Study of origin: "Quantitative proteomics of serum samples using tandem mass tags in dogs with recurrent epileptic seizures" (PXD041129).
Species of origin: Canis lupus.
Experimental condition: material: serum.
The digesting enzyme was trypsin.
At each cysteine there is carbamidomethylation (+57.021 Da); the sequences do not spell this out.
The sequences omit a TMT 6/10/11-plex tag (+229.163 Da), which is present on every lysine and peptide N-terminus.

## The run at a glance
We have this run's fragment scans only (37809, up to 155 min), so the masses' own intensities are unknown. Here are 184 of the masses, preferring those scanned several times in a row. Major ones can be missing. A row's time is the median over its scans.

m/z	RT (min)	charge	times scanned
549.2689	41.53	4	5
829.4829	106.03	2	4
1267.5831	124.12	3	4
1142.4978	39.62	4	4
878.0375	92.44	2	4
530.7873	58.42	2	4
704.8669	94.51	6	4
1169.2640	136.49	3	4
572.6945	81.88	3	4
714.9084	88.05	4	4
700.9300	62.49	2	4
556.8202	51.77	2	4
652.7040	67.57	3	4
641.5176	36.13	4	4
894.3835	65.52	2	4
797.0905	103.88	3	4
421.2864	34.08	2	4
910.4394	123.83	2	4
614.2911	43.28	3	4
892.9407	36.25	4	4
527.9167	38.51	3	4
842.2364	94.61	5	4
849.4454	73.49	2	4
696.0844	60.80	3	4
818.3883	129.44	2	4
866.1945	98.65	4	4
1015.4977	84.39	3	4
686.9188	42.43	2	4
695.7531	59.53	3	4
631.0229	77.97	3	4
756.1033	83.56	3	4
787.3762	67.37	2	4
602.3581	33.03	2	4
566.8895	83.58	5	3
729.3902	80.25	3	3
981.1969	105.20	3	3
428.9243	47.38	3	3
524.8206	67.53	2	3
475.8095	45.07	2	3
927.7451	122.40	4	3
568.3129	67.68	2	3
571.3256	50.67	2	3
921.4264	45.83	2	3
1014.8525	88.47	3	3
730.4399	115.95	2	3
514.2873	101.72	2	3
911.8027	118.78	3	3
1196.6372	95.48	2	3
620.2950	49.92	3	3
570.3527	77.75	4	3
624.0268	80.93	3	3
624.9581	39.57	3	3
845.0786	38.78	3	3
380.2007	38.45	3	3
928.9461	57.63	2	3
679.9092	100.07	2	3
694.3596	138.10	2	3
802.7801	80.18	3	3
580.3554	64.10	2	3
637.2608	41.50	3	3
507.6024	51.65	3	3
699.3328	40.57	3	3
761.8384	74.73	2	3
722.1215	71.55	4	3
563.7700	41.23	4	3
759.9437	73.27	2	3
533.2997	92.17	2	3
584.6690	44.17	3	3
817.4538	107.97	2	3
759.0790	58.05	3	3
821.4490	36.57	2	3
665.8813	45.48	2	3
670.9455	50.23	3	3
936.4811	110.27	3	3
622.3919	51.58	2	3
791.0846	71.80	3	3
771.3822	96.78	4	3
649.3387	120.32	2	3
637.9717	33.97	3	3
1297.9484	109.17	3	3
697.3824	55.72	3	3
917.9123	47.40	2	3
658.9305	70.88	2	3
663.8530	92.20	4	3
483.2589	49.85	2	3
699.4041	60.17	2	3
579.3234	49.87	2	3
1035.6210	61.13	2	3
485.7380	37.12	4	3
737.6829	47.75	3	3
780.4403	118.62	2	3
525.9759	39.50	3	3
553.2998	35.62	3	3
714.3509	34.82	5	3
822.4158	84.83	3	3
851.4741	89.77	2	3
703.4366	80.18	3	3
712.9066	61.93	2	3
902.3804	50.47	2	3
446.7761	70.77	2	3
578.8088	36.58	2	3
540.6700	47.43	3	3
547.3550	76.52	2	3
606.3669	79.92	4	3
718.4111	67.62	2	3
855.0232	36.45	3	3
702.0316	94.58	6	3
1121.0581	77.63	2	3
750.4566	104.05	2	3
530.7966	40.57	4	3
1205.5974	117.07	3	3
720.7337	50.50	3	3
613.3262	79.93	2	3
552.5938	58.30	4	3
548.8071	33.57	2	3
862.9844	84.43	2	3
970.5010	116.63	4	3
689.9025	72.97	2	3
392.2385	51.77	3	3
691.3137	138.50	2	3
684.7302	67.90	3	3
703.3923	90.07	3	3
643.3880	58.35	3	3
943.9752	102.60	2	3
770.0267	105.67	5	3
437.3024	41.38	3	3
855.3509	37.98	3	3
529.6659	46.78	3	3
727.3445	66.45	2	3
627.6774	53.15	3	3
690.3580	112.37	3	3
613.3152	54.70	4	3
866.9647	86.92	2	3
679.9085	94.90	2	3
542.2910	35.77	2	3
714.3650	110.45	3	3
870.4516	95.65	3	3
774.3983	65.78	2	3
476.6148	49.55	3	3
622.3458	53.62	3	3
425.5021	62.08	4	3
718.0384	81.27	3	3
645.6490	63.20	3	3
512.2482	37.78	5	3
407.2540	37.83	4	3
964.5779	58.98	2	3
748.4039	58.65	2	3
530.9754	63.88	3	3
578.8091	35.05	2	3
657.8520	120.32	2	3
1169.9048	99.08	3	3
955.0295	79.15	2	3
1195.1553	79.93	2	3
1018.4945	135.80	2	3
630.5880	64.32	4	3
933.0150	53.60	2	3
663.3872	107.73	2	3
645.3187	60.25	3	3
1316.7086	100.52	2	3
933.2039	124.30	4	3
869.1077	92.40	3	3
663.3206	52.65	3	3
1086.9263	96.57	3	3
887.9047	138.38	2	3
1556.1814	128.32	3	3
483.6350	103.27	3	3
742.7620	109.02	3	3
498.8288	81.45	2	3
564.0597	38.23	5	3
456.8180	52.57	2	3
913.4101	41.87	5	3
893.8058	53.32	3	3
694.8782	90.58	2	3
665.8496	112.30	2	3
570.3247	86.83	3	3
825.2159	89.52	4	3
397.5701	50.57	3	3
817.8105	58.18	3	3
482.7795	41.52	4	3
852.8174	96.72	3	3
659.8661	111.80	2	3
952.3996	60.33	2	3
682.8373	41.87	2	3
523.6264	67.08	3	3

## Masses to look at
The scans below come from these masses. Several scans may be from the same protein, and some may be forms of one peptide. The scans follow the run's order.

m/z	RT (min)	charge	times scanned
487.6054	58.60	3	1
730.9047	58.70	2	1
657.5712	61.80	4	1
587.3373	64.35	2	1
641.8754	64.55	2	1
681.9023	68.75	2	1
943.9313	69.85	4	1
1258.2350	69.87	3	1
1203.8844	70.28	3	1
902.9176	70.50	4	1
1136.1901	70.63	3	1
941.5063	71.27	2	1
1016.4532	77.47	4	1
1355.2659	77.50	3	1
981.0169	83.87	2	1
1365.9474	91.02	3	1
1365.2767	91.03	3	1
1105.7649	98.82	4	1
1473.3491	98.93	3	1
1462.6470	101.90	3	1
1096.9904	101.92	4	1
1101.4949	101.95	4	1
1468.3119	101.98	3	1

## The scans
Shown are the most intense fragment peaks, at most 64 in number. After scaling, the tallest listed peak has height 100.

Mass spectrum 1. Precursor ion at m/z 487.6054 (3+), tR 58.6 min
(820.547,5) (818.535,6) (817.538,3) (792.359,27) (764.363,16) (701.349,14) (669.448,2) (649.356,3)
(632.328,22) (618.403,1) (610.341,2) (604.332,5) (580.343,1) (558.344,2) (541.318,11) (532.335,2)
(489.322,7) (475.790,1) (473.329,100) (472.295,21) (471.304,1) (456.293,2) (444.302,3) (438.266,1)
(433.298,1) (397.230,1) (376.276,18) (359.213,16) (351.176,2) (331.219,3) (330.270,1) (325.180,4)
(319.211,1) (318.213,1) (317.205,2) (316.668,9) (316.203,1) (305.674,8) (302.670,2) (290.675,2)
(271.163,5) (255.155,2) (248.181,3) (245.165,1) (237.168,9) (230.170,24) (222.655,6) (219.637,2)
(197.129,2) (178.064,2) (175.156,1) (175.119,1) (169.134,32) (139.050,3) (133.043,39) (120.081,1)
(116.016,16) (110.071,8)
Fragment assignments: y1 +K (376.276), y2 +P (473.329), y2^2+ (237.168), y4 +PV (669.448), b1 +E (359.213), b2 +I (472.295), b3 +C (632.328), b4 +C (792.359), a1 (331.219), a2 (444.302), a3 (604.332), a4 (764.363), PV-28 internal (169.134), PV internal (197.129), Imm-C(cam) (133.043), cleaved tag (230.170)
Proposed peptide: EICCPVPK (very strong, 99%)

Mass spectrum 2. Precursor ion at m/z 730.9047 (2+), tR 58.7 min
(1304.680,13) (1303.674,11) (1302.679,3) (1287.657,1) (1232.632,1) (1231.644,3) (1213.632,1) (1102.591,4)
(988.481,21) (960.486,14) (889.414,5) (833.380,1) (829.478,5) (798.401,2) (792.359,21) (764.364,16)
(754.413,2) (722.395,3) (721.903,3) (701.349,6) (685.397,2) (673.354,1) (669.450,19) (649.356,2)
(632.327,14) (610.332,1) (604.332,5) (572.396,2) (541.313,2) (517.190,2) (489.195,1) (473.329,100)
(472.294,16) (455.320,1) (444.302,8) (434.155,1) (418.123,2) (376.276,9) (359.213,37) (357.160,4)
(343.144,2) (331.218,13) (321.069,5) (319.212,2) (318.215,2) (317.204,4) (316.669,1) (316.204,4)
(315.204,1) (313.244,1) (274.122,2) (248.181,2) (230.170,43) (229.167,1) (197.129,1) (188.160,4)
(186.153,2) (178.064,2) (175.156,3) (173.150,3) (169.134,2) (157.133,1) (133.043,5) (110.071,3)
The same neutral mass as scan 1, at another charge and at about the same time. The peaks in common include that scan's b1, b2, b3, b4, y1, y2 and y4.
Fragment assignments: y1 +K (376.276), y2 +P (473.329), y3 +V (572.396), y4 +P (669.450), y5 +C (829.478), y7 +IC (1102.591), b1 +E (359.213), b2 +I (472.294), b3 +C (632.327), b4 +C (792.359), b5 +P (889.414), b6 +V (988.481), y2-18 (455.320), a1 (331.218), a2 (444.302), a3 (604.332), a4 (764.364), a6 (960.486), precursor-18^2+ (721.903), precursor-17^2+ (722.395), PV-28 internal (169.134), PV internal (197.129), IC internal (274.122), CC internal (321.069), CPV internal (357.160), CCP internal (418.123), ICC internal (434.155), CCPV internal (517.190), Imm-C(cam) (133.043), cleaved tag (230.170)
Proposed peptide: EICCPVPK (very strong, 99%)

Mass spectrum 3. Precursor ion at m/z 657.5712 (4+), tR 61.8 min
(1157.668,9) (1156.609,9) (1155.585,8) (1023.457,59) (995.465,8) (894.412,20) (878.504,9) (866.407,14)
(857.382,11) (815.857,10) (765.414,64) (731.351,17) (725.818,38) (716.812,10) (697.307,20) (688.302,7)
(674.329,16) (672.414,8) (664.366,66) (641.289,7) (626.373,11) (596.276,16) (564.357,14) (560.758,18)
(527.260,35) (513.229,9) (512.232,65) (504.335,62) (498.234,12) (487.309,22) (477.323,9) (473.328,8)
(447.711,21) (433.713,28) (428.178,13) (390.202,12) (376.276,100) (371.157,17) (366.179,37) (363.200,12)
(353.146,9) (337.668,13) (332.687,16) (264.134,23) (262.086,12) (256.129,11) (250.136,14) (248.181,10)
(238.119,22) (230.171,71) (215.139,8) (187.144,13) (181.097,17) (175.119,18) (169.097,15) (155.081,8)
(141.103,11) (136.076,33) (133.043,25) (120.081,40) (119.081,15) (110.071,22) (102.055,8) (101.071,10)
Fragment assignments: y1 +K (376.276), y2 +Q (504.335), y3 +C (664.366), y3^2+ (332.687), y4 +T (765.414), y5 +L (878.504), b1 +C (390.202), b2 +H (527.260), b2^2+ (264.134), b3 +F (674.329), b3^2+ (337.668), b4 +G (731.351), b4^2+ (366.179), b5 +Y (894.412), b5^2+ (447.711), b6 +E (1023.457), b6^2+ (512.232), b7^2+ +P (560.758), b8^2+ +A (596.276), b10^2+ +SD (697.307), b11^2+ +G (725.818), y2-17 (487.309), b10-18^2+ (688.302), b11-18^2+ (716.812), b13-18^2+ (815.857), a6 (995.465), PA-28 internal (141.103), GP internal (155.081), PA internal (169.097), TL-28 internal (187.144), TL internal (215.139), PAS-18 internal (238.119), PAS internal (256.129), TC internal (262.086), PASD internal (371.157), PASDG internal (428.178), Imm-Q (101.071), Imm-E (102.055), Imm-H (110.071), Imm-F (120.081), Imm-C(cam) (133.043), Imm-Y (136.076), cleaved tag (230.171)
Proposed peptide: CHFGYEPASDGPTTLTCQK (very strong, 99%)

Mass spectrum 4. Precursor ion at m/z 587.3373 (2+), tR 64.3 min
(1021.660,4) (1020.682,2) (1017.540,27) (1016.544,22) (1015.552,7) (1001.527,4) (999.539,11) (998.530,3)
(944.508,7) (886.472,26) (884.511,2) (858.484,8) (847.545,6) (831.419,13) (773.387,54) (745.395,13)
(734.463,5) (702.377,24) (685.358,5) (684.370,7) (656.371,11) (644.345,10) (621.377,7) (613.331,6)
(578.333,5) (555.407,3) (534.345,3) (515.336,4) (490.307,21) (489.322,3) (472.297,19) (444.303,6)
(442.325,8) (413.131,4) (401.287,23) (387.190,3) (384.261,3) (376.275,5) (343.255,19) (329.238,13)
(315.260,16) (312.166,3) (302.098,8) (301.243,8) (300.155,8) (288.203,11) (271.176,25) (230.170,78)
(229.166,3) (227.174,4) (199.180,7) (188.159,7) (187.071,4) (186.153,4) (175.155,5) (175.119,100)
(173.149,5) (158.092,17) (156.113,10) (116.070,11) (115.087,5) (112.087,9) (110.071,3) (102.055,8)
Fragment assignments: y1 +R (175.119), y2 +I (288.203), y3 +I (401.287), y6 +N[Deamidated]GE (702.377), y7 +E (831.419), b1 +L (343.255), b2 +E (472.297), b4 +N[Deamidated]G (644.345), b5 +E (773.387), b6 +I (886.472), y1-17 (158.092), y2-17 (271.176), y3-17 (384.261), y6-18 (684.370), a1 (315.260), a2 (444.303), a5 (745.395), precursor-18^2+ (578.333), GE internal (187.071), II-28 internal (199.180), II internal (227.174), GEI internal (300.155), EN[Deamidated]G internal (302.098), Imm-E (102.055), Imm-R-17 (112.087), cleaved tag (230.170)
Proposed peptide: LEN[Deamidated]GEIIR (moderate, 80%); alternatively something unlisted (very weak, 20%)

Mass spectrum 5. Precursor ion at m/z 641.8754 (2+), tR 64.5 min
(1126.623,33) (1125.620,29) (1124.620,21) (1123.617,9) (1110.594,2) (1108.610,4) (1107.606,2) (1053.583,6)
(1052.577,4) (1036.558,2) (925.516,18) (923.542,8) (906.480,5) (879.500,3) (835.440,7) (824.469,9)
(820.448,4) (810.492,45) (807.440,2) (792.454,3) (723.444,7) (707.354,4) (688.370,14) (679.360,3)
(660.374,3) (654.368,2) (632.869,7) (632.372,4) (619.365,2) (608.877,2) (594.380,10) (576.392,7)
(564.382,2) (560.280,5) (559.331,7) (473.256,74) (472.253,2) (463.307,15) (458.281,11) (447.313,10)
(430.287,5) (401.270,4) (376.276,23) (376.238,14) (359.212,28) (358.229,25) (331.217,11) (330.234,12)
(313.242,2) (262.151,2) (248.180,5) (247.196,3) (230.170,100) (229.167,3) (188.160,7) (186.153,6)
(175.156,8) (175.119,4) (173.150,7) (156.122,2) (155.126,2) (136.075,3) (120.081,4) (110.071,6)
Fragment assignments: y1 +K (376.276), y2 +S (463.307), y3 +L (576.392), y5 +SF (810.492), y6 +N[Deamidated] (925.516), b1 +Q (358.229), b2 +N[Deamidated] (473.256), b4 +SF (707.354), b5 +L (820.448), a1 (330.234), a4 (679.360), precursor-18^2+ (632.869), Imm-F (120.081), cleaved tag (230.170)
Proposed peptide: QN[Deamidated]SFLSK (strong, 90%)
Looks chimeric with: EVTEFAK, charge 2, m/z 641.38; its peaks: y2 (447.313), b2 (458.281), b3 (559.331), y3 (594.380), b4 (688.370), y5 (824.469), b5 (835.440), b6 (906.480), y6 (923.542)

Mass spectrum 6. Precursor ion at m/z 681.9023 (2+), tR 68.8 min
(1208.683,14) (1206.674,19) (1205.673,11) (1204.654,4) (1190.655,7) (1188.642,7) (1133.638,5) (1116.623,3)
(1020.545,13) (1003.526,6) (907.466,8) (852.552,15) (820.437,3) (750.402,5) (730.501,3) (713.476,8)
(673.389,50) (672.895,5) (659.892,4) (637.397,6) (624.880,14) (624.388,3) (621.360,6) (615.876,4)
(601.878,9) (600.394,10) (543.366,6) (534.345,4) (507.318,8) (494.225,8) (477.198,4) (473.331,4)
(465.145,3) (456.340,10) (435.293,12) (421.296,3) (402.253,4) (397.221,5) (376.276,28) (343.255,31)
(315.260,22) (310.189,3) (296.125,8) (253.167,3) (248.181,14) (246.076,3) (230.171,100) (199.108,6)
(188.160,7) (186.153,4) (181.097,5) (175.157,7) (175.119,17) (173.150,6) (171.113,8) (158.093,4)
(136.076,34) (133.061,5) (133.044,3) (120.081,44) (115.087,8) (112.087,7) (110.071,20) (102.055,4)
Fragment assignments: y1 +N (133.061), y2 +Y (296.125), y4 +PT (494.225), y7 +GLR (820.437), y8 +S (907.466), y9 +I (1020.545), b1 +I (343.255), b2 +I (456.340), b4 +SG (600.394), b5 +L (713.476), b6^2+ +R (435.293), b8^2+ +PT (534.345), b9^2+ +Y (615.876), y4-17 (477.198), y9-17 (1003.526), b6-17 (852.552), a1 (315.260), precursor-18^2+ (672.895), precursor-17^2+ (673.389), Imm-R-17 (112.087), Imm-Y (136.076), cleaved tag (230.171)
Proposed peptide: IISGLRPTYN (very strong, 99%)

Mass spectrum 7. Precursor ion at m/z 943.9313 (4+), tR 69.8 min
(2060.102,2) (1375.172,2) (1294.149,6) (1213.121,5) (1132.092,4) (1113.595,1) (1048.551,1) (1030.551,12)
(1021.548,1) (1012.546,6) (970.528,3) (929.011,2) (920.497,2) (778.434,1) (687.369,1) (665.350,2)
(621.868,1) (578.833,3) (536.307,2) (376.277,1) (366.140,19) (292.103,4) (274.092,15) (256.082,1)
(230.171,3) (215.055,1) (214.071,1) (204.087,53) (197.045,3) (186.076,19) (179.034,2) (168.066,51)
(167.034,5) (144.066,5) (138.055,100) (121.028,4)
Fragment assignments: y1 +K (376.277), y2 +C (536.307), y3 +E (665.350), y4 +I (778.434), y6 +PH (1012.546), y7 +T (1113.595), oxonium HexNAc fragment (138.055), oxonium HexNAc fragment (144.066), oxonium HexNAc-2H2O (168.066), oxonium HexNAc-H2O (186.076), oxonium HexNAc (204.087), oxonium NeuAc-H2O (274.092), oxonium NeuAc (292.103), oxonium HexHexNAc (366.140), Y1^3+ (687.369), Y0^2+ (929.011), Y1^2+ (1030.551), Y2^2+ (1132.092), Y3^2+ (1213.121), Y4^2+ (1294.149), Y5^2+ (1375.172), Y1 (2060.102), cleaved tag (230.171)
Proposed peptide: N[Glycan:HexNAc4Hex5NeuAc1]LTWTPHIECK isolated at M+2 (strong, 90%)

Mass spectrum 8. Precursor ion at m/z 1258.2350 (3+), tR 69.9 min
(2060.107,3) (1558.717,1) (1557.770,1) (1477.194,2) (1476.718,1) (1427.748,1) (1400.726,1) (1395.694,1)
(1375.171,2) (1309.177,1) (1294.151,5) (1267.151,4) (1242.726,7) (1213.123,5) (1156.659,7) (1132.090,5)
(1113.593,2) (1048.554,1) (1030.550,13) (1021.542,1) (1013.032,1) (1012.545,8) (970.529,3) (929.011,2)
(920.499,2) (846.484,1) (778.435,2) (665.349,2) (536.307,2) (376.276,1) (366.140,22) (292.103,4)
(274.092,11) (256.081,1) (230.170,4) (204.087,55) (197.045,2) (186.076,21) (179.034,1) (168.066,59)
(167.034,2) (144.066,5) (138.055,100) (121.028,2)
Fragment assignments: y1 +K (376.276), y2 +C (536.307), y3 +E (665.349), y4 +I (778.435), y6 +PH (1012.545), y7 +T (1113.593), y9 +TW (1400.726), oxonium HexNAc fragment (138.055), oxonium HexNAc fragment (144.066), oxonium HexNAc-2H2O (168.066), oxonium HexNAc-H2O (186.076), oxonium HexNAc (204.087), oxonium NeuAc-H2O (274.092), oxonium NeuAc (292.103), oxonium HexHexNAc (366.140), Y0^2+ (929.011), Y1^2+ (1030.550), Y2^2+ (1132.090), Y3^2+ (1213.123), Y4^2+ (1294.151), Y5^2+ (1375.171), Y1 (2060.107), cleaved tag (230.170)
Proposed peptide: N[Glycan:HexNAc4Hex5NeuAc1]LTWTPHIECK isolated at M+2 (strong, 90%)

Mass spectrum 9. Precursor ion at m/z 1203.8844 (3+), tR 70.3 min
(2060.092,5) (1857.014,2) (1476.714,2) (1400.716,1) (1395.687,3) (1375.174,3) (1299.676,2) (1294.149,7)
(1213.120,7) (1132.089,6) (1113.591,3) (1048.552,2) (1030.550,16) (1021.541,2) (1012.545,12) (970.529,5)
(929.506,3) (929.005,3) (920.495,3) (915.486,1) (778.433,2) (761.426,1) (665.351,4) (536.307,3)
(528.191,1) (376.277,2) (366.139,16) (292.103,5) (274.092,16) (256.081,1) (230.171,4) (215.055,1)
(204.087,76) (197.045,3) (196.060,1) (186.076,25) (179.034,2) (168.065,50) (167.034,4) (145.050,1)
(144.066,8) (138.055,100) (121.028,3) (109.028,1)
Fragment assignments: y1 +K (376.277), y2 +C (536.307), y3 +E (665.351), y4 +I (778.433), y5 +H (915.486), y6 +P (1012.545), y7 +T (1113.591), y8 +W (1299.676), y9 +T (1400.716), oxonium HexNAc fragment (138.055), oxonium HexNAc fragment (144.066), oxonium HexNAc-2H2O (168.065), oxonium HexNAc-H2O (186.076), oxonium HexNAc (204.087), oxonium NeuAc-H2O (274.092), oxonium NeuAc (292.103), oxonium HexHexNAc (366.139), oxonium Hex2HexNAc (528.191), Y0^2+ (929.005), Y1^2+ (1030.550), Y2^2+ (1132.089), Y3^2+ (1213.120), Y4^2+ (1294.149), Y5^2+ (1375.174), Y0 (1857.014), Y1 (2060.092), cleaved tag (230.171), Y0^2+ M+1 (929.506)
Proposed peptide: N[Glycan:HexNAc4Hex4NeuAc1]LTWTPHIECK isolated at M+1 (strong, 90%)

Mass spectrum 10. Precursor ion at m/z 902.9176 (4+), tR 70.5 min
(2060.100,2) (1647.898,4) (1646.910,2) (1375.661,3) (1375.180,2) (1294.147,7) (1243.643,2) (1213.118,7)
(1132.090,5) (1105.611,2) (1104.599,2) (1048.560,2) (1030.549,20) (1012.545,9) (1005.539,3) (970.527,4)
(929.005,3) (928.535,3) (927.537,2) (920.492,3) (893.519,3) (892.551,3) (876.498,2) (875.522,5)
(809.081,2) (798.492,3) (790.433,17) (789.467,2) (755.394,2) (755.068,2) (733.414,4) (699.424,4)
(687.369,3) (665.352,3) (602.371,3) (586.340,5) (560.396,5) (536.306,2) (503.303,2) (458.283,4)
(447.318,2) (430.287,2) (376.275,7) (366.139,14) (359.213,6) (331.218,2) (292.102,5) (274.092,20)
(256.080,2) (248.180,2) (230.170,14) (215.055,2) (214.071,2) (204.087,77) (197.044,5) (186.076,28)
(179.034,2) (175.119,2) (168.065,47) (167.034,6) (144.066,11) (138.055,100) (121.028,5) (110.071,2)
Fragment assignments: y1 +K (376.275), y2 +C (536.306), y3 +E (665.352), y6 +PHI (1012.545), oxonium HexNAc fragment (138.055), oxonium HexNAc fragment (144.066), oxonium HexNAc-2H2O (168.065), oxonium HexNAc-H2O (186.076), oxonium HexNAc (204.087), oxonium NeuAc-H2O (274.092), oxonium NeuAc (292.102), oxonium HexHexNAc (366.139), Y1^3+ (687.369), Y2^3+ (755.068), Y3^3+ (809.081), Y0^2+ (929.005), Y1^2+ (1030.549), Y2^2+ (1132.090), Y3^2+ (1213.118), Y4^2+ (1294.147), Y5^2+ (1375.180), Y1 (2060.100), Imm-H (110.071), cleaved tag (230.170)
Proposed peptide: N[Glycan:HexNAc4Hex4NeuAc1]LTWTPHIECK (strong, 90%)

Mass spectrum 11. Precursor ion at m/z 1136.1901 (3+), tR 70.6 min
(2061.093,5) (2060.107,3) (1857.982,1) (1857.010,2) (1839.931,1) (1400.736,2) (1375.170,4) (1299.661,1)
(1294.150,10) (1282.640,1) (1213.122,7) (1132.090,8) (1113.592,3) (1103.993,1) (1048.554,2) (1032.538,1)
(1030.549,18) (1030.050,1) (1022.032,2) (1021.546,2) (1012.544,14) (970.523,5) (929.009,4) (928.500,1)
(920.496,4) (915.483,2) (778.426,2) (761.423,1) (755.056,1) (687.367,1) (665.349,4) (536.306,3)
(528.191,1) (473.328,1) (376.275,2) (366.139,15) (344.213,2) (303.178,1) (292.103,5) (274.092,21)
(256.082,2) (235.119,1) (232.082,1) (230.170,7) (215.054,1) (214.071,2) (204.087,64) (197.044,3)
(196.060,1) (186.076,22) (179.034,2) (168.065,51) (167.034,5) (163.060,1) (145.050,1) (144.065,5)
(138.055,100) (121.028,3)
Fragment assignments: y1 +K (376.275), y2 +C (536.306), y3 +E (665.349), y4 +I (778.426), y5 +H (915.483), y6 +P (1012.544), y7 +T (1113.592), y8 +W (1299.661), b1 +N (344.213), y8-17 (1282.640), oxonium HexNAc fragment (138.055), oxonium HexNAc fragment (144.065), oxonium HexNAc-2H2O (168.065), oxonium HexNAc-H2O (186.076), oxonium HexNAc (204.087), oxonium NeuAc-H2O (274.092), oxonium NeuAc (292.103), oxonium HexHexNAc (366.139), oxonium Hex2HexNAc (528.191), Y1^3+ (687.367), Y2^3+ (755.056), Y0^2+ (929.009), Y1^2+ (1030.549), Y2^2+ (1132.090), Y3^2+ (1213.122), Y4^2+ (1294.150), Y5^2+ (1375.170), Y0 (1857.010), PH internal (235.119), cleaved tag (230.170)
Proposed peptide: N[Glycan:HexNAc3Hex4NeuAc1]LTWTPHIECK isolated at M+1 (strong, 90%)

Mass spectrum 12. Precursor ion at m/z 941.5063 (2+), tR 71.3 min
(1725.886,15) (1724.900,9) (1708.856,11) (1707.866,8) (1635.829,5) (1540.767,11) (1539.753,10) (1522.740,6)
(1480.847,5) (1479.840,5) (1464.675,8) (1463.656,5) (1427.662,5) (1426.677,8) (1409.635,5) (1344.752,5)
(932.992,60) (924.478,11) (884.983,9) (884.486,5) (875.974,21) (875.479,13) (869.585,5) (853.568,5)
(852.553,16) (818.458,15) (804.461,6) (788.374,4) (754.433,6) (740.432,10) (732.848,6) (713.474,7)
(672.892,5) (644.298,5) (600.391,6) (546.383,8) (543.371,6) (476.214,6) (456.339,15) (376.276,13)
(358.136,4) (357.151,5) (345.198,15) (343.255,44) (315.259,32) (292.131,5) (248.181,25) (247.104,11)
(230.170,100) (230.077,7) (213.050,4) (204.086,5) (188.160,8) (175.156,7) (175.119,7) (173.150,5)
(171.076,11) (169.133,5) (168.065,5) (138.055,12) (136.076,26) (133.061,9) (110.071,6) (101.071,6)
Against scan 6, this peptide measures about 519.21 Da heavier. Recurring here: scan 6's b1, b2, b4, b5 and y1. Shifted by that mass, divided by the ion's charge: that scan's b9^2+ to 875.479 (b13^2+ here), y8 to 1426.677 (y12 here), y9 to 1539.753 (y13 here).
Fragment assignments: y1 +N (133.061), y2 +N (247.104), y12 (1426.677), y13 +I (1539.753), b1 +I (343.255), b2 +I (456.339), b3 +S (543.371), b4 +G (600.391), b5 +L (713.474), b6 +R (869.585), b10^2+ (672.892), b11^2+ +Y (754.433), b12^2+ +Q (818.458), b13^2+ +N (875.479), y2-17 (230.077), y3-18 (357.151), y3-17 (358.136), y12-17 (1409.635), y13-17 (1522.740), b6-17 (852.553), a1 (315.259), precursor-17^2+ (932.992), YQ internal (292.131), PTYN internal (476.214), Imm-Q (101.071), Imm-Y (136.076), cleaved tag (230.170), b13^2+ M+1 (875.974), y13 M+1 (1540.767)
Proposed peptide: IISGLRPTYNYQNN (very strong, 99%)

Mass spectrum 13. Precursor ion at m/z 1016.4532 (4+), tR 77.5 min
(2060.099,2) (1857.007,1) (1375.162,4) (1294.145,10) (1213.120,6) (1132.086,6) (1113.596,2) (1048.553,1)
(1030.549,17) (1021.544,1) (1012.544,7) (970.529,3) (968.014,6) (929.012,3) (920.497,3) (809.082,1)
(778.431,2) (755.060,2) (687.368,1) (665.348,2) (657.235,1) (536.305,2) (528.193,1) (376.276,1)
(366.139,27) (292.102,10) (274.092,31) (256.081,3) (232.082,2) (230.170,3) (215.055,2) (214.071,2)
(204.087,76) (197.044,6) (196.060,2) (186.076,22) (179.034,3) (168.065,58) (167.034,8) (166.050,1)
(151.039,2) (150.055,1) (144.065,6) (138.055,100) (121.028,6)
Fragment assignments: y1 +K (376.276), y2 +C (536.305), y3 +E (665.348), y4 +I (778.431), y6 +PH (1012.544), y7 +T (1113.596), oxonium HexNAc fragment (138.055), oxonium HexNAc fragment (144.065), oxonium HexNAc-2H2O (168.065), oxonium HexNAc-H2O (186.076), oxonium HexNAc (204.087), oxonium NeuAc-H2O (274.092), oxonium NeuAc (292.102), oxonium HexHexNAc (366.139), oxonium Hex2HexNAc (528.193), oxonium HexHexNAcNeuAc (657.235), Y1^3+ (687.368), Y2^3+ (755.060), Y3^3+ (809.082), Y0^2+ (929.012), Y1^2+ (1030.549), Y2^2+ (1132.086), Y3^2+ (1213.120), Y4^2+ (1294.145), Y5^2+ (1375.162), Y0 (1857.007), Y1 (2060.099), cleaved tag (230.170)
Proposed peptide: N[Glycan:HexNAc4Hex5NeuAc2]LTWTPHIECK isolated at M+1 (strong, 90%)

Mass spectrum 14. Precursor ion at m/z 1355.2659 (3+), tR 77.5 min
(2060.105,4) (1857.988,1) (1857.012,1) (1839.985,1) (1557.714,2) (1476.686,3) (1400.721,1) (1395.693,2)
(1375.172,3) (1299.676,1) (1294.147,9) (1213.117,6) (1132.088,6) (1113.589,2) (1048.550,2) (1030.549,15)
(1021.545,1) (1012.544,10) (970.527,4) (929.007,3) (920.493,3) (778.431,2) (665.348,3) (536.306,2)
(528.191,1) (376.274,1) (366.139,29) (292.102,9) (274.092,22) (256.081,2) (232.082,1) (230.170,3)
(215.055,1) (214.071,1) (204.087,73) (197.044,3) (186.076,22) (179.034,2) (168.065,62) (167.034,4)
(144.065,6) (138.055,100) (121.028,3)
Fragment assignments: y1 +K (376.274), y2 +C (536.306), y3 +E (665.348), y4 +I (778.431), y6 +PH (1012.544), y7 +T (1113.589), y8 +W (1299.676), y9 +T (1400.721), oxonium HexNAc fragment (138.055), oxonium HexNAc fragment (144.065), oxonium HexNAc-2H2O (168.065), oxonium HexNAc-H2O (186.076), oxonium HexNAc (204.087), oxonium NeuAc-H2O (274.092), oxonium NeuAc (292.102), oxonium HexHexNAc (366.139), oxonium Hex2HexNAc (528.191), Y0^2+ (929.007), Y1^2+ (1030.549), Y2^2+ (1132.088), Y3^2+ (1213.117), Y4^2+ (1294.147), Y5^2+ (1375.172), Y0 (1857.012), cleaved tag (230.170)
Proposed peptide: N[Glycan:HexNAc4Hex5NeuAc2]LTWTPHIECK isolated at M+2 (strong, 90%)

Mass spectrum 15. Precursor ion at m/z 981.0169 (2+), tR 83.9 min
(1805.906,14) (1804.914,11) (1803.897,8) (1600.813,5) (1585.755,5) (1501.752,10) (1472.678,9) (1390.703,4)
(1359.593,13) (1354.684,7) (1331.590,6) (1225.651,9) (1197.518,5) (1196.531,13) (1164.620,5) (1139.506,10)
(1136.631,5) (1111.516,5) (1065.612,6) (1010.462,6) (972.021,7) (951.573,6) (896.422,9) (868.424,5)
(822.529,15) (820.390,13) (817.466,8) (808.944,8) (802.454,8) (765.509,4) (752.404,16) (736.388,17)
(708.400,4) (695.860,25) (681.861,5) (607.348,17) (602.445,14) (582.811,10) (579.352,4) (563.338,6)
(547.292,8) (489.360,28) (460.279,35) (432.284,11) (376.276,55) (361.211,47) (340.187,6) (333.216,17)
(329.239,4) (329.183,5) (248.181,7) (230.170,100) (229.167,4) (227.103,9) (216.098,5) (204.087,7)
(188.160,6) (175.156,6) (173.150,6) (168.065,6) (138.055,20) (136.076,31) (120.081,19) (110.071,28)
Fragment assignments: y1 +K (376.276), y2 +L (489.360), y3 +I (602.445), y4 +Y (765.509), y5 +G (822.529), y6 +E (951.573), y7 +N (1065.612), y8 +C (1225.651), y9 +E (1354.684), y10 +F (1501.752), y11 +V (1600.813), b1 +M (361.211), b2 +V (460.279), b3 +F (607.348), b4 +E (736.388), b5 +C (896.422), b6 +N (1010.462), b7 +E (1139.506), b8 +G (1196.531), b9 +Y (1359.593), b10 +I (1472.678), b11 +L (1585.755), a1 (333.216), a2 (432.284), a3 (579.352), a4 (708.400), a5 (868.424), a7 (1111.516), a9 (1331.590), precursor-18^2+ (972.021), Imm-F (120.081), Imm-Y (136.076), cleaved tag (230.170)
Proposed peptide: MVFECNEGYILK (very strong, 99%)

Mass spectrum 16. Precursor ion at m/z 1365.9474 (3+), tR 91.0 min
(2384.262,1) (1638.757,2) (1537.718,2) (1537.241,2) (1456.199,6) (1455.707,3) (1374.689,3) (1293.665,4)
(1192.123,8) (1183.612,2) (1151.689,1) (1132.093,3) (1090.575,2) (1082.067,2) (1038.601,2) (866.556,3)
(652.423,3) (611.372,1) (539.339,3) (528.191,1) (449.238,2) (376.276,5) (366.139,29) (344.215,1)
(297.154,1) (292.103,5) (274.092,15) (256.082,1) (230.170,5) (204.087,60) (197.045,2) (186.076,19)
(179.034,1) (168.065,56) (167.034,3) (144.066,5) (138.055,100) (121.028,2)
Fragment assignments: no ion series assigned
Proposed peptide: no peptide assigned

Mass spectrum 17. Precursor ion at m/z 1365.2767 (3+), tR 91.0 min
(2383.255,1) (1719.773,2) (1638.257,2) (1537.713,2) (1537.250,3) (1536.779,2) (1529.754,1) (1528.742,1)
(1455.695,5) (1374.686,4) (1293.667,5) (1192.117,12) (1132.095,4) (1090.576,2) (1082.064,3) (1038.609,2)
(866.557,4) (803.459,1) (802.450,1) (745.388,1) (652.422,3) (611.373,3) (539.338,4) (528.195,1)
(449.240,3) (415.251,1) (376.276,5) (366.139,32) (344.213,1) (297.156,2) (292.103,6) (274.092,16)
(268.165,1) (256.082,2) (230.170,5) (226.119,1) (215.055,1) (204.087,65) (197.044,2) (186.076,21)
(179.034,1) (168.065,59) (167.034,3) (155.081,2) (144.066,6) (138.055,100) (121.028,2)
Fragment assignments: y1 +K (376.276), y2 +Y (539.338), y3 +L (652.422), y5 +TI (866.557), y7 +GD (1038.609), b1 +N (344.213), b11 (1528.742), oxonium HexNAc fragment (138.055), oxonium HexNAc fragment (144.066), oxonium HexNAc-2H2O (168.065), oxonium HexNAc-H2O (186.076), oxonium HexNAc (204.087), oxonium NeuAc-H2O (274.092), oxonium NeuAc (292.103), oxonium HexHexNAc (366.139), oxonium Hex2HexNAc (528.195), Y0^2+ (1090.576), Y1^2+ (1192.117), Y2^2+ (1293.667), Y3^2+ (1374.686), Y4^2+ (1455.695), cleaved tag (230.170), b11 M+1 (1529.754)
Proposed peptide: NNCTYFLGDTILYK + an N-glycan of composition HexNAc4Hex5NeuAc1 (+1913.677 Da) (site open) (strong, 90%)

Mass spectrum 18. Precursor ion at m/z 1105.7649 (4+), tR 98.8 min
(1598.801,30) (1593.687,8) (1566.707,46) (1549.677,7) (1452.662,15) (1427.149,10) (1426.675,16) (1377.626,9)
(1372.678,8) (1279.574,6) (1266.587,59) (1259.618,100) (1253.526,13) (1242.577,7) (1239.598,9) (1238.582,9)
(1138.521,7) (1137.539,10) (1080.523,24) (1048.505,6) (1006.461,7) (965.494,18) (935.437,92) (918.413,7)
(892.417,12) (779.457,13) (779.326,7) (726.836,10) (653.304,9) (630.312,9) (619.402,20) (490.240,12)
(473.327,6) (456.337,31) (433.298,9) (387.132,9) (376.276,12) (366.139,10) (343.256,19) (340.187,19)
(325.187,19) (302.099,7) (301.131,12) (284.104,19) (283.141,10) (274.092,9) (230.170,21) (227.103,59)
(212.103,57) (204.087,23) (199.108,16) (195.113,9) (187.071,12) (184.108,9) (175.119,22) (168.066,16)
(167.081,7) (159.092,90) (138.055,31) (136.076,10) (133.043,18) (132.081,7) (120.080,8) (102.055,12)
Fragment assignments: y1 +R (175.119), y3 +WE (490.240), y4 +Y (653.304), y7 +PNA (935.437), y10 +PNI (1259.618), y10^2+ (630.312), y13 +PEL (1598.801), y23^2+ (1377.626), b1 +L (343.256), b2 +I (456.337), b3 +Y (619.402), b6 +CGE (965.494), b7 +D (1080.523), b8 +G (1137.539), b9 +E (1266.587), b10 +W (1452.662), b11 +N (1566.707), y7-17 (918.413), y10-17 (1242.577), b11-17 (1549.677), NP-28 internal (184.108), GE internal (187.071), PP internal (195.113), PT internal (199.108), NP internal (212.103), PE internal (227.103), PNA internal (283.141), WN internal (301.131), GED internal (302.099), LPN internal (325.187), PEL internal (340.187), CPE internal (387.132), Imm-E (102.055), Imm-C(cam) (133.043), Imm-Y (136.076), Imm-W (159.092), cleaved tag (230.170)
Proposed peptide: LIYCGEDGEWNPPPPTCELNSCPELPNIPNAYWER isolated at M+3 (strong, 95%)

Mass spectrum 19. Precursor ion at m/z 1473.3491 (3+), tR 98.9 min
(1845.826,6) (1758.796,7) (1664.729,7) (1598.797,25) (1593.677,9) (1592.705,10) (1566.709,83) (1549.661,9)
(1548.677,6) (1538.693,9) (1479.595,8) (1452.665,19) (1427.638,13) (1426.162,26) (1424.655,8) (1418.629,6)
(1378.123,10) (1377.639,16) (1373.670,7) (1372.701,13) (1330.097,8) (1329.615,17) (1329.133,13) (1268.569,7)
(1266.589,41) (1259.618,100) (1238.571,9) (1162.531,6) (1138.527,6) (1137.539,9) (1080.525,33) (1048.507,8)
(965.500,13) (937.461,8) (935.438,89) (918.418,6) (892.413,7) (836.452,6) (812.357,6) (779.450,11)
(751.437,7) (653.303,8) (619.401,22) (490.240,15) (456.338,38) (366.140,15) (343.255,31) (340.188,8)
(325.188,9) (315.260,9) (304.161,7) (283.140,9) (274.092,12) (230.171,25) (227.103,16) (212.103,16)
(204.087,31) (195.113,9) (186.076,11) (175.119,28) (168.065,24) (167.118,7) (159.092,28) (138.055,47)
Fragment assignments: y1 +R (175.119), y2 +E (304.161), y3 +W (490.240), y4 +Y (653.303), y7 +PNA (935.438), y10 +PNI (1259.618), y11 +L (1372.701), y13 +PE (1598.797), y23^2+ (1377.639), y24^2+ +P (1426.162), b1 +L (343.255), b2 +I (456.338), b3 +Y (619.401), b5 +CG (836.452), b6 +E (965.500), b7 +D (1080.525), b8 +G (1137.539), b9 +E (1266.589), b10 +W (1452.665), b11 +N (1566.709), y7-17 (918.418), a1 (315.260), PP-28 internal (167.118), PP internal (195.113), NP internal (212.103), PE internal (227.103), PNA internal (283.140), LPN internal (325.188), PEL internal (340.188), Imm-W (159.092), cleaved tag (230.171)
Proposed peptide: LIYCGEDGEWNPPPPTCELNSCPELPNIPNAYWER isolated at M+1 (very strong, 99%)

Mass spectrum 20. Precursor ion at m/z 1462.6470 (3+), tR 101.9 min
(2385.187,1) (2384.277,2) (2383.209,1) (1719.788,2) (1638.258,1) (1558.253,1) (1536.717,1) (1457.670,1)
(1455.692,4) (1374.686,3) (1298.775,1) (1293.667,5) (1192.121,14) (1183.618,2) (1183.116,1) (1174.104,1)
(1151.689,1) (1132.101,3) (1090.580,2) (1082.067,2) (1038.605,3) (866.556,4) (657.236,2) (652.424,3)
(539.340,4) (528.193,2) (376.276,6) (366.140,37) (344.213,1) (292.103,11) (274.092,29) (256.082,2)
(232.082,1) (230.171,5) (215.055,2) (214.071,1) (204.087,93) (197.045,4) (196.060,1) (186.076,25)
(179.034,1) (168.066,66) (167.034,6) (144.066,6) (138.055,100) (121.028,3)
Fragment assignments: no ion series assigned
Proposed peptide: unassigned

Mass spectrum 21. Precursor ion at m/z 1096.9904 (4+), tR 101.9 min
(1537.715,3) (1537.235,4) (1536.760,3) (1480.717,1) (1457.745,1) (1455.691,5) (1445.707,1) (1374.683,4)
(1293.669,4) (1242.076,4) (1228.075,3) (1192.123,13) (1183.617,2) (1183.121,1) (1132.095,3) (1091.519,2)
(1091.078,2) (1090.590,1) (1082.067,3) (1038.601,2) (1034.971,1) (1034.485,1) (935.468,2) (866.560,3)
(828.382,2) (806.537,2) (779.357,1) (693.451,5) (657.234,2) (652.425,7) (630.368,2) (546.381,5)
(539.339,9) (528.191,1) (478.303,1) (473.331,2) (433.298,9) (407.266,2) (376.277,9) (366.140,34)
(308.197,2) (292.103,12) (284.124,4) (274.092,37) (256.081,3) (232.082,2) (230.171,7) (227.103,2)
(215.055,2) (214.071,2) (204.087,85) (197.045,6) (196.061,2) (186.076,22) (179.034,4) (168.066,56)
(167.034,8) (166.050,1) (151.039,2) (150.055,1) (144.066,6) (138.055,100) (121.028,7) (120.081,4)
Fragment assignments: y1 +K (376.277), y2 +Y (539.339), y3 +L (652.425), y5 +TI (866.560), y7 +GD (1038.601), oxonium HexNAc fragment (138.055), oxonium HexNAc fragment (144.066), oxonium HexNAc-2H2O (168.066), oxonium HexNAc-H2O (186.076), oxonium HexNAc (204.087), oxonium NeuAc-H2O (274.092), oxonium NeuAc (292.103), oxonium HexHexNAc (366.140), oxonium Hex2HexNAc (528.191), oxonium HexHexNAcNeuAc (657.234), Y0^2+ (1090.590), Y1^2+ (1192.123), Y2^2+ (1293.669), Y3^2+ (1374.683), Imm-F (120.081), cleaved tag (230.171)
Proposed peptide: NNCTYFLGDTILYK plus an N-glycan of composition HexNAc4Hex5NeuAc2 (+2204.772 Da), site not determined (strong, 90%)

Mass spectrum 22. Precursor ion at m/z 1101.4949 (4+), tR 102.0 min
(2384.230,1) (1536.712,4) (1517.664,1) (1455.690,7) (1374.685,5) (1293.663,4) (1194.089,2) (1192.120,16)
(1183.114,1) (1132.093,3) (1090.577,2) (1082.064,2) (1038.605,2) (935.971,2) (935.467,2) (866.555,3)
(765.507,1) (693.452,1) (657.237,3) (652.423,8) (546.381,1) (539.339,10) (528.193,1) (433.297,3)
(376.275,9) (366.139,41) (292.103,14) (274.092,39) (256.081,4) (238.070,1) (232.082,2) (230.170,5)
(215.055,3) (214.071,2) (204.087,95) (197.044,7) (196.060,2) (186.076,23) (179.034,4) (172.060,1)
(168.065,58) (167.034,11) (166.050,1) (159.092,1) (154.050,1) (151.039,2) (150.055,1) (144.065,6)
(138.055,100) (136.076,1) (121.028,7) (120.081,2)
Fragment assignments: y1 +K (376.275), y2 +Y (539.339), y3 +L (652.423), y4 +I (765.507), y5 +T (866.555), y7 +GD (1038.605), oxonium HexNAc fragment (138.055), oxonium HexNAc fragment (144.065), oxonium HexNAc-2H2O (168.065), oxonium HexNAc-H2O (186.076), oxonium HexNAc (204.087), oxonium HexHexNAc (366.139), oxonium Hex2HexNAc (528.193), Y0^2+ (1090.577), Y1^2+ (1192.120), Y2^2+ (1293.663), Y3^2+ (1374.685), Imm-F (120.081), Imm-Y (136.076), cleaved tag (230.170)
Proposed peptide: NNCTYFLGDTILYK carrying about 2223 Da of N-glycan of unsettled composition (strong, 90%)

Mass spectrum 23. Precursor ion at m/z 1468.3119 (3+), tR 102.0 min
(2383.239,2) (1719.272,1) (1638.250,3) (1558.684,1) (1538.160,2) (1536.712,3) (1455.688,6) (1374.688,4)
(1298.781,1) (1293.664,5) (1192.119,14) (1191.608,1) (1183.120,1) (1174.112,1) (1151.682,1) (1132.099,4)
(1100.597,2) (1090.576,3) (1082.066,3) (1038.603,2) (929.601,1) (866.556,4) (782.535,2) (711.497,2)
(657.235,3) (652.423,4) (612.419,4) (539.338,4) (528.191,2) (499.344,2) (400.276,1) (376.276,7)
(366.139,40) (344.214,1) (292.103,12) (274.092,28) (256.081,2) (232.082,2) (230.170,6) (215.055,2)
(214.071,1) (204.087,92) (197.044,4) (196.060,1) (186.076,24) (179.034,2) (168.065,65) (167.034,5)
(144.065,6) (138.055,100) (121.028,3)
Fragment assignments: y1 +K (376.276), y2 +Y (539.338), y3 +L (652.423), y5 +TI (866.556), y7 +GD (1038.603), y8 +L (1151.682), b1 +N (344.214), oxonium HexNAc fragment (138.055), oxonium HexNAc fragment (144.065), oxonium HexNAc-2H2O (168.065), oxonium HexNAc-H2O (186.076), oxonium HexNAc (204.087), oxonium HexHexNAc (366.139), oxonium Hex2HexNAc (528.191), Y0^2+ (1090.576), Y1^2+ (1192.119), Y2^2+ (1293.664), Y3^2+ (1374.688), Y1 (2383.239), cleaved tag (230.170)
Proposed peptide: NNCTYFLGDTILYK carrying about 2223 Da of N-glycan of unsettled composition (strong, 90%)

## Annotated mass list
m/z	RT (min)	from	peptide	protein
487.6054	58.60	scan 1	EICCPVPK	Complement component 4 binding protein alpha (A0A8C0YYV5)
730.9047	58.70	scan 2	EICCPVPK	Complement component 4 binding protein alpha (A0A8C0YYV5)
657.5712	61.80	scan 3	CHFGYEPASDGPTTLTCQK	Complement component 4 binding protein alpha (A0A8C0YYV5)
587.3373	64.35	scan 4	LEN[Deamidated]GEIIR (uncertain)	Complement component 4 binding protein alpha (A0A8C0YYV5), if the peptide is right
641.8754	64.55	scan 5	QN[Deamidated]SFLSK	Complement component 4 binding protein alpha (A0A8C0YYV5)
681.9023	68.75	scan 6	IISGLRPTYN	Complement component 4 binding protein alpha (A0A8C0YYV5)
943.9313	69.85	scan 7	N[Glycan:HexNAc4Hex5NeuAc1]LTWTPHIECK isolated at M+2	Complement component 4 binding protein alpha (A0A8C0YYV5)
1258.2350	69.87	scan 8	N[Glycan:HexNAc4Hex5NeuAc1]LTWTPHIECK isolated at M+2	Complement component 4 binding protein alpha (A0A8C0YYV5)
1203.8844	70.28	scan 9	N[Glycan:HexNAc4Hex4NeuAc1]LTWTPHIECK isolated at M+1	Complement component 4 binding protein alpha (A0A8C0YYV5)
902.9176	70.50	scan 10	N[Glycan:HexNAc4Hex4NeuAc1]LTWTPHIECK	Complement component 4 binding protein alpha (A0A8C0YYV5)
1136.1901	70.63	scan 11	N[Glycan:HexNAc3Hex4NeuAc1]LTWTPHIECK isolated at M+1	Complement component 4 binding protein alpha (A0A8C0YYV5)
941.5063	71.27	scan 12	IISGLRPTYNYQNN	Complement component 4 binding protein alpha (A0A8C0YYV5)
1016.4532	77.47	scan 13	N[Glycan:HexNAc4Hex5NeuAc2]LTWTPHIECK isolated at M+1	Complement component 4 binding protein alpha (A0A8C0YYV5)
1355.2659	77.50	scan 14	N[Glycan:HexNAc4Hex5NeuAc2]LTWTPHIECK isolated at M+2	Complement component 4 binding protein alpha (A0A8C0YYV5)
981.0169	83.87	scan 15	MVFECNEGYILK	Complement component 4 binding protein alpha (A0A8C0YYV5)
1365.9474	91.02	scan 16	unassigned	-
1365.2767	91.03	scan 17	NNCTYFLGDTILYK with an N-glycan of composition HexNAc4Hex5NeuAc1 (+1913.677 Da) (unlocalised)	Complement component 4 binding protein alpha (A0A8C0YYV5)
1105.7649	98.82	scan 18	LIYCGEDGEWNPPPPTCELNSCPELPNIPNAYWER isolated at M+3	Complement component 4 binding protein alpha (A0A8C0YYV5)
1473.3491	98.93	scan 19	LIYCGEDGEWNPPPPTCELNSCPELPNIPNAYWER isolated at M+1	Complement component 4 binding protein alpha (A0A8C0YYV5)
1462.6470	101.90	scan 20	unassigned	-
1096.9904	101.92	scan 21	NNCTYFLGDTILYK + an N-glycan of composition HexNAc4Hex5NeuAc2 (+2204.772 Da) (site open)	Complement component 4 binding protein alpha (A0A8C0YYV5)
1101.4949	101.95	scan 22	NNCTYFLGDTILYK, glycosylated (about 2223 Da of glycan, composition uncertain)	Complement component 4 binding protein alpha (A0A8C0YYV5)
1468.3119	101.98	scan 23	NNCTYFLGDTILYK, glycosylated (about 2223 Da of glycan, composition uncertain)	Complement component 4 binding protein alpha (A0A8C0YYV5)

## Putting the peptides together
- Scans 1, 2, 3, 5, 6, 7, 8, 9, 10, 11, 12, 13, 14, 15, 17, 18, 19, 21, 22 and 23: 9 peptides of Complement component 4 binding protein alpha (LOC100855476, A0A8C0YYV5). These scans cover residues 256-281, 285-326, 341-378 and 393-406 of its 606 residues. Scan 4 may belong here too.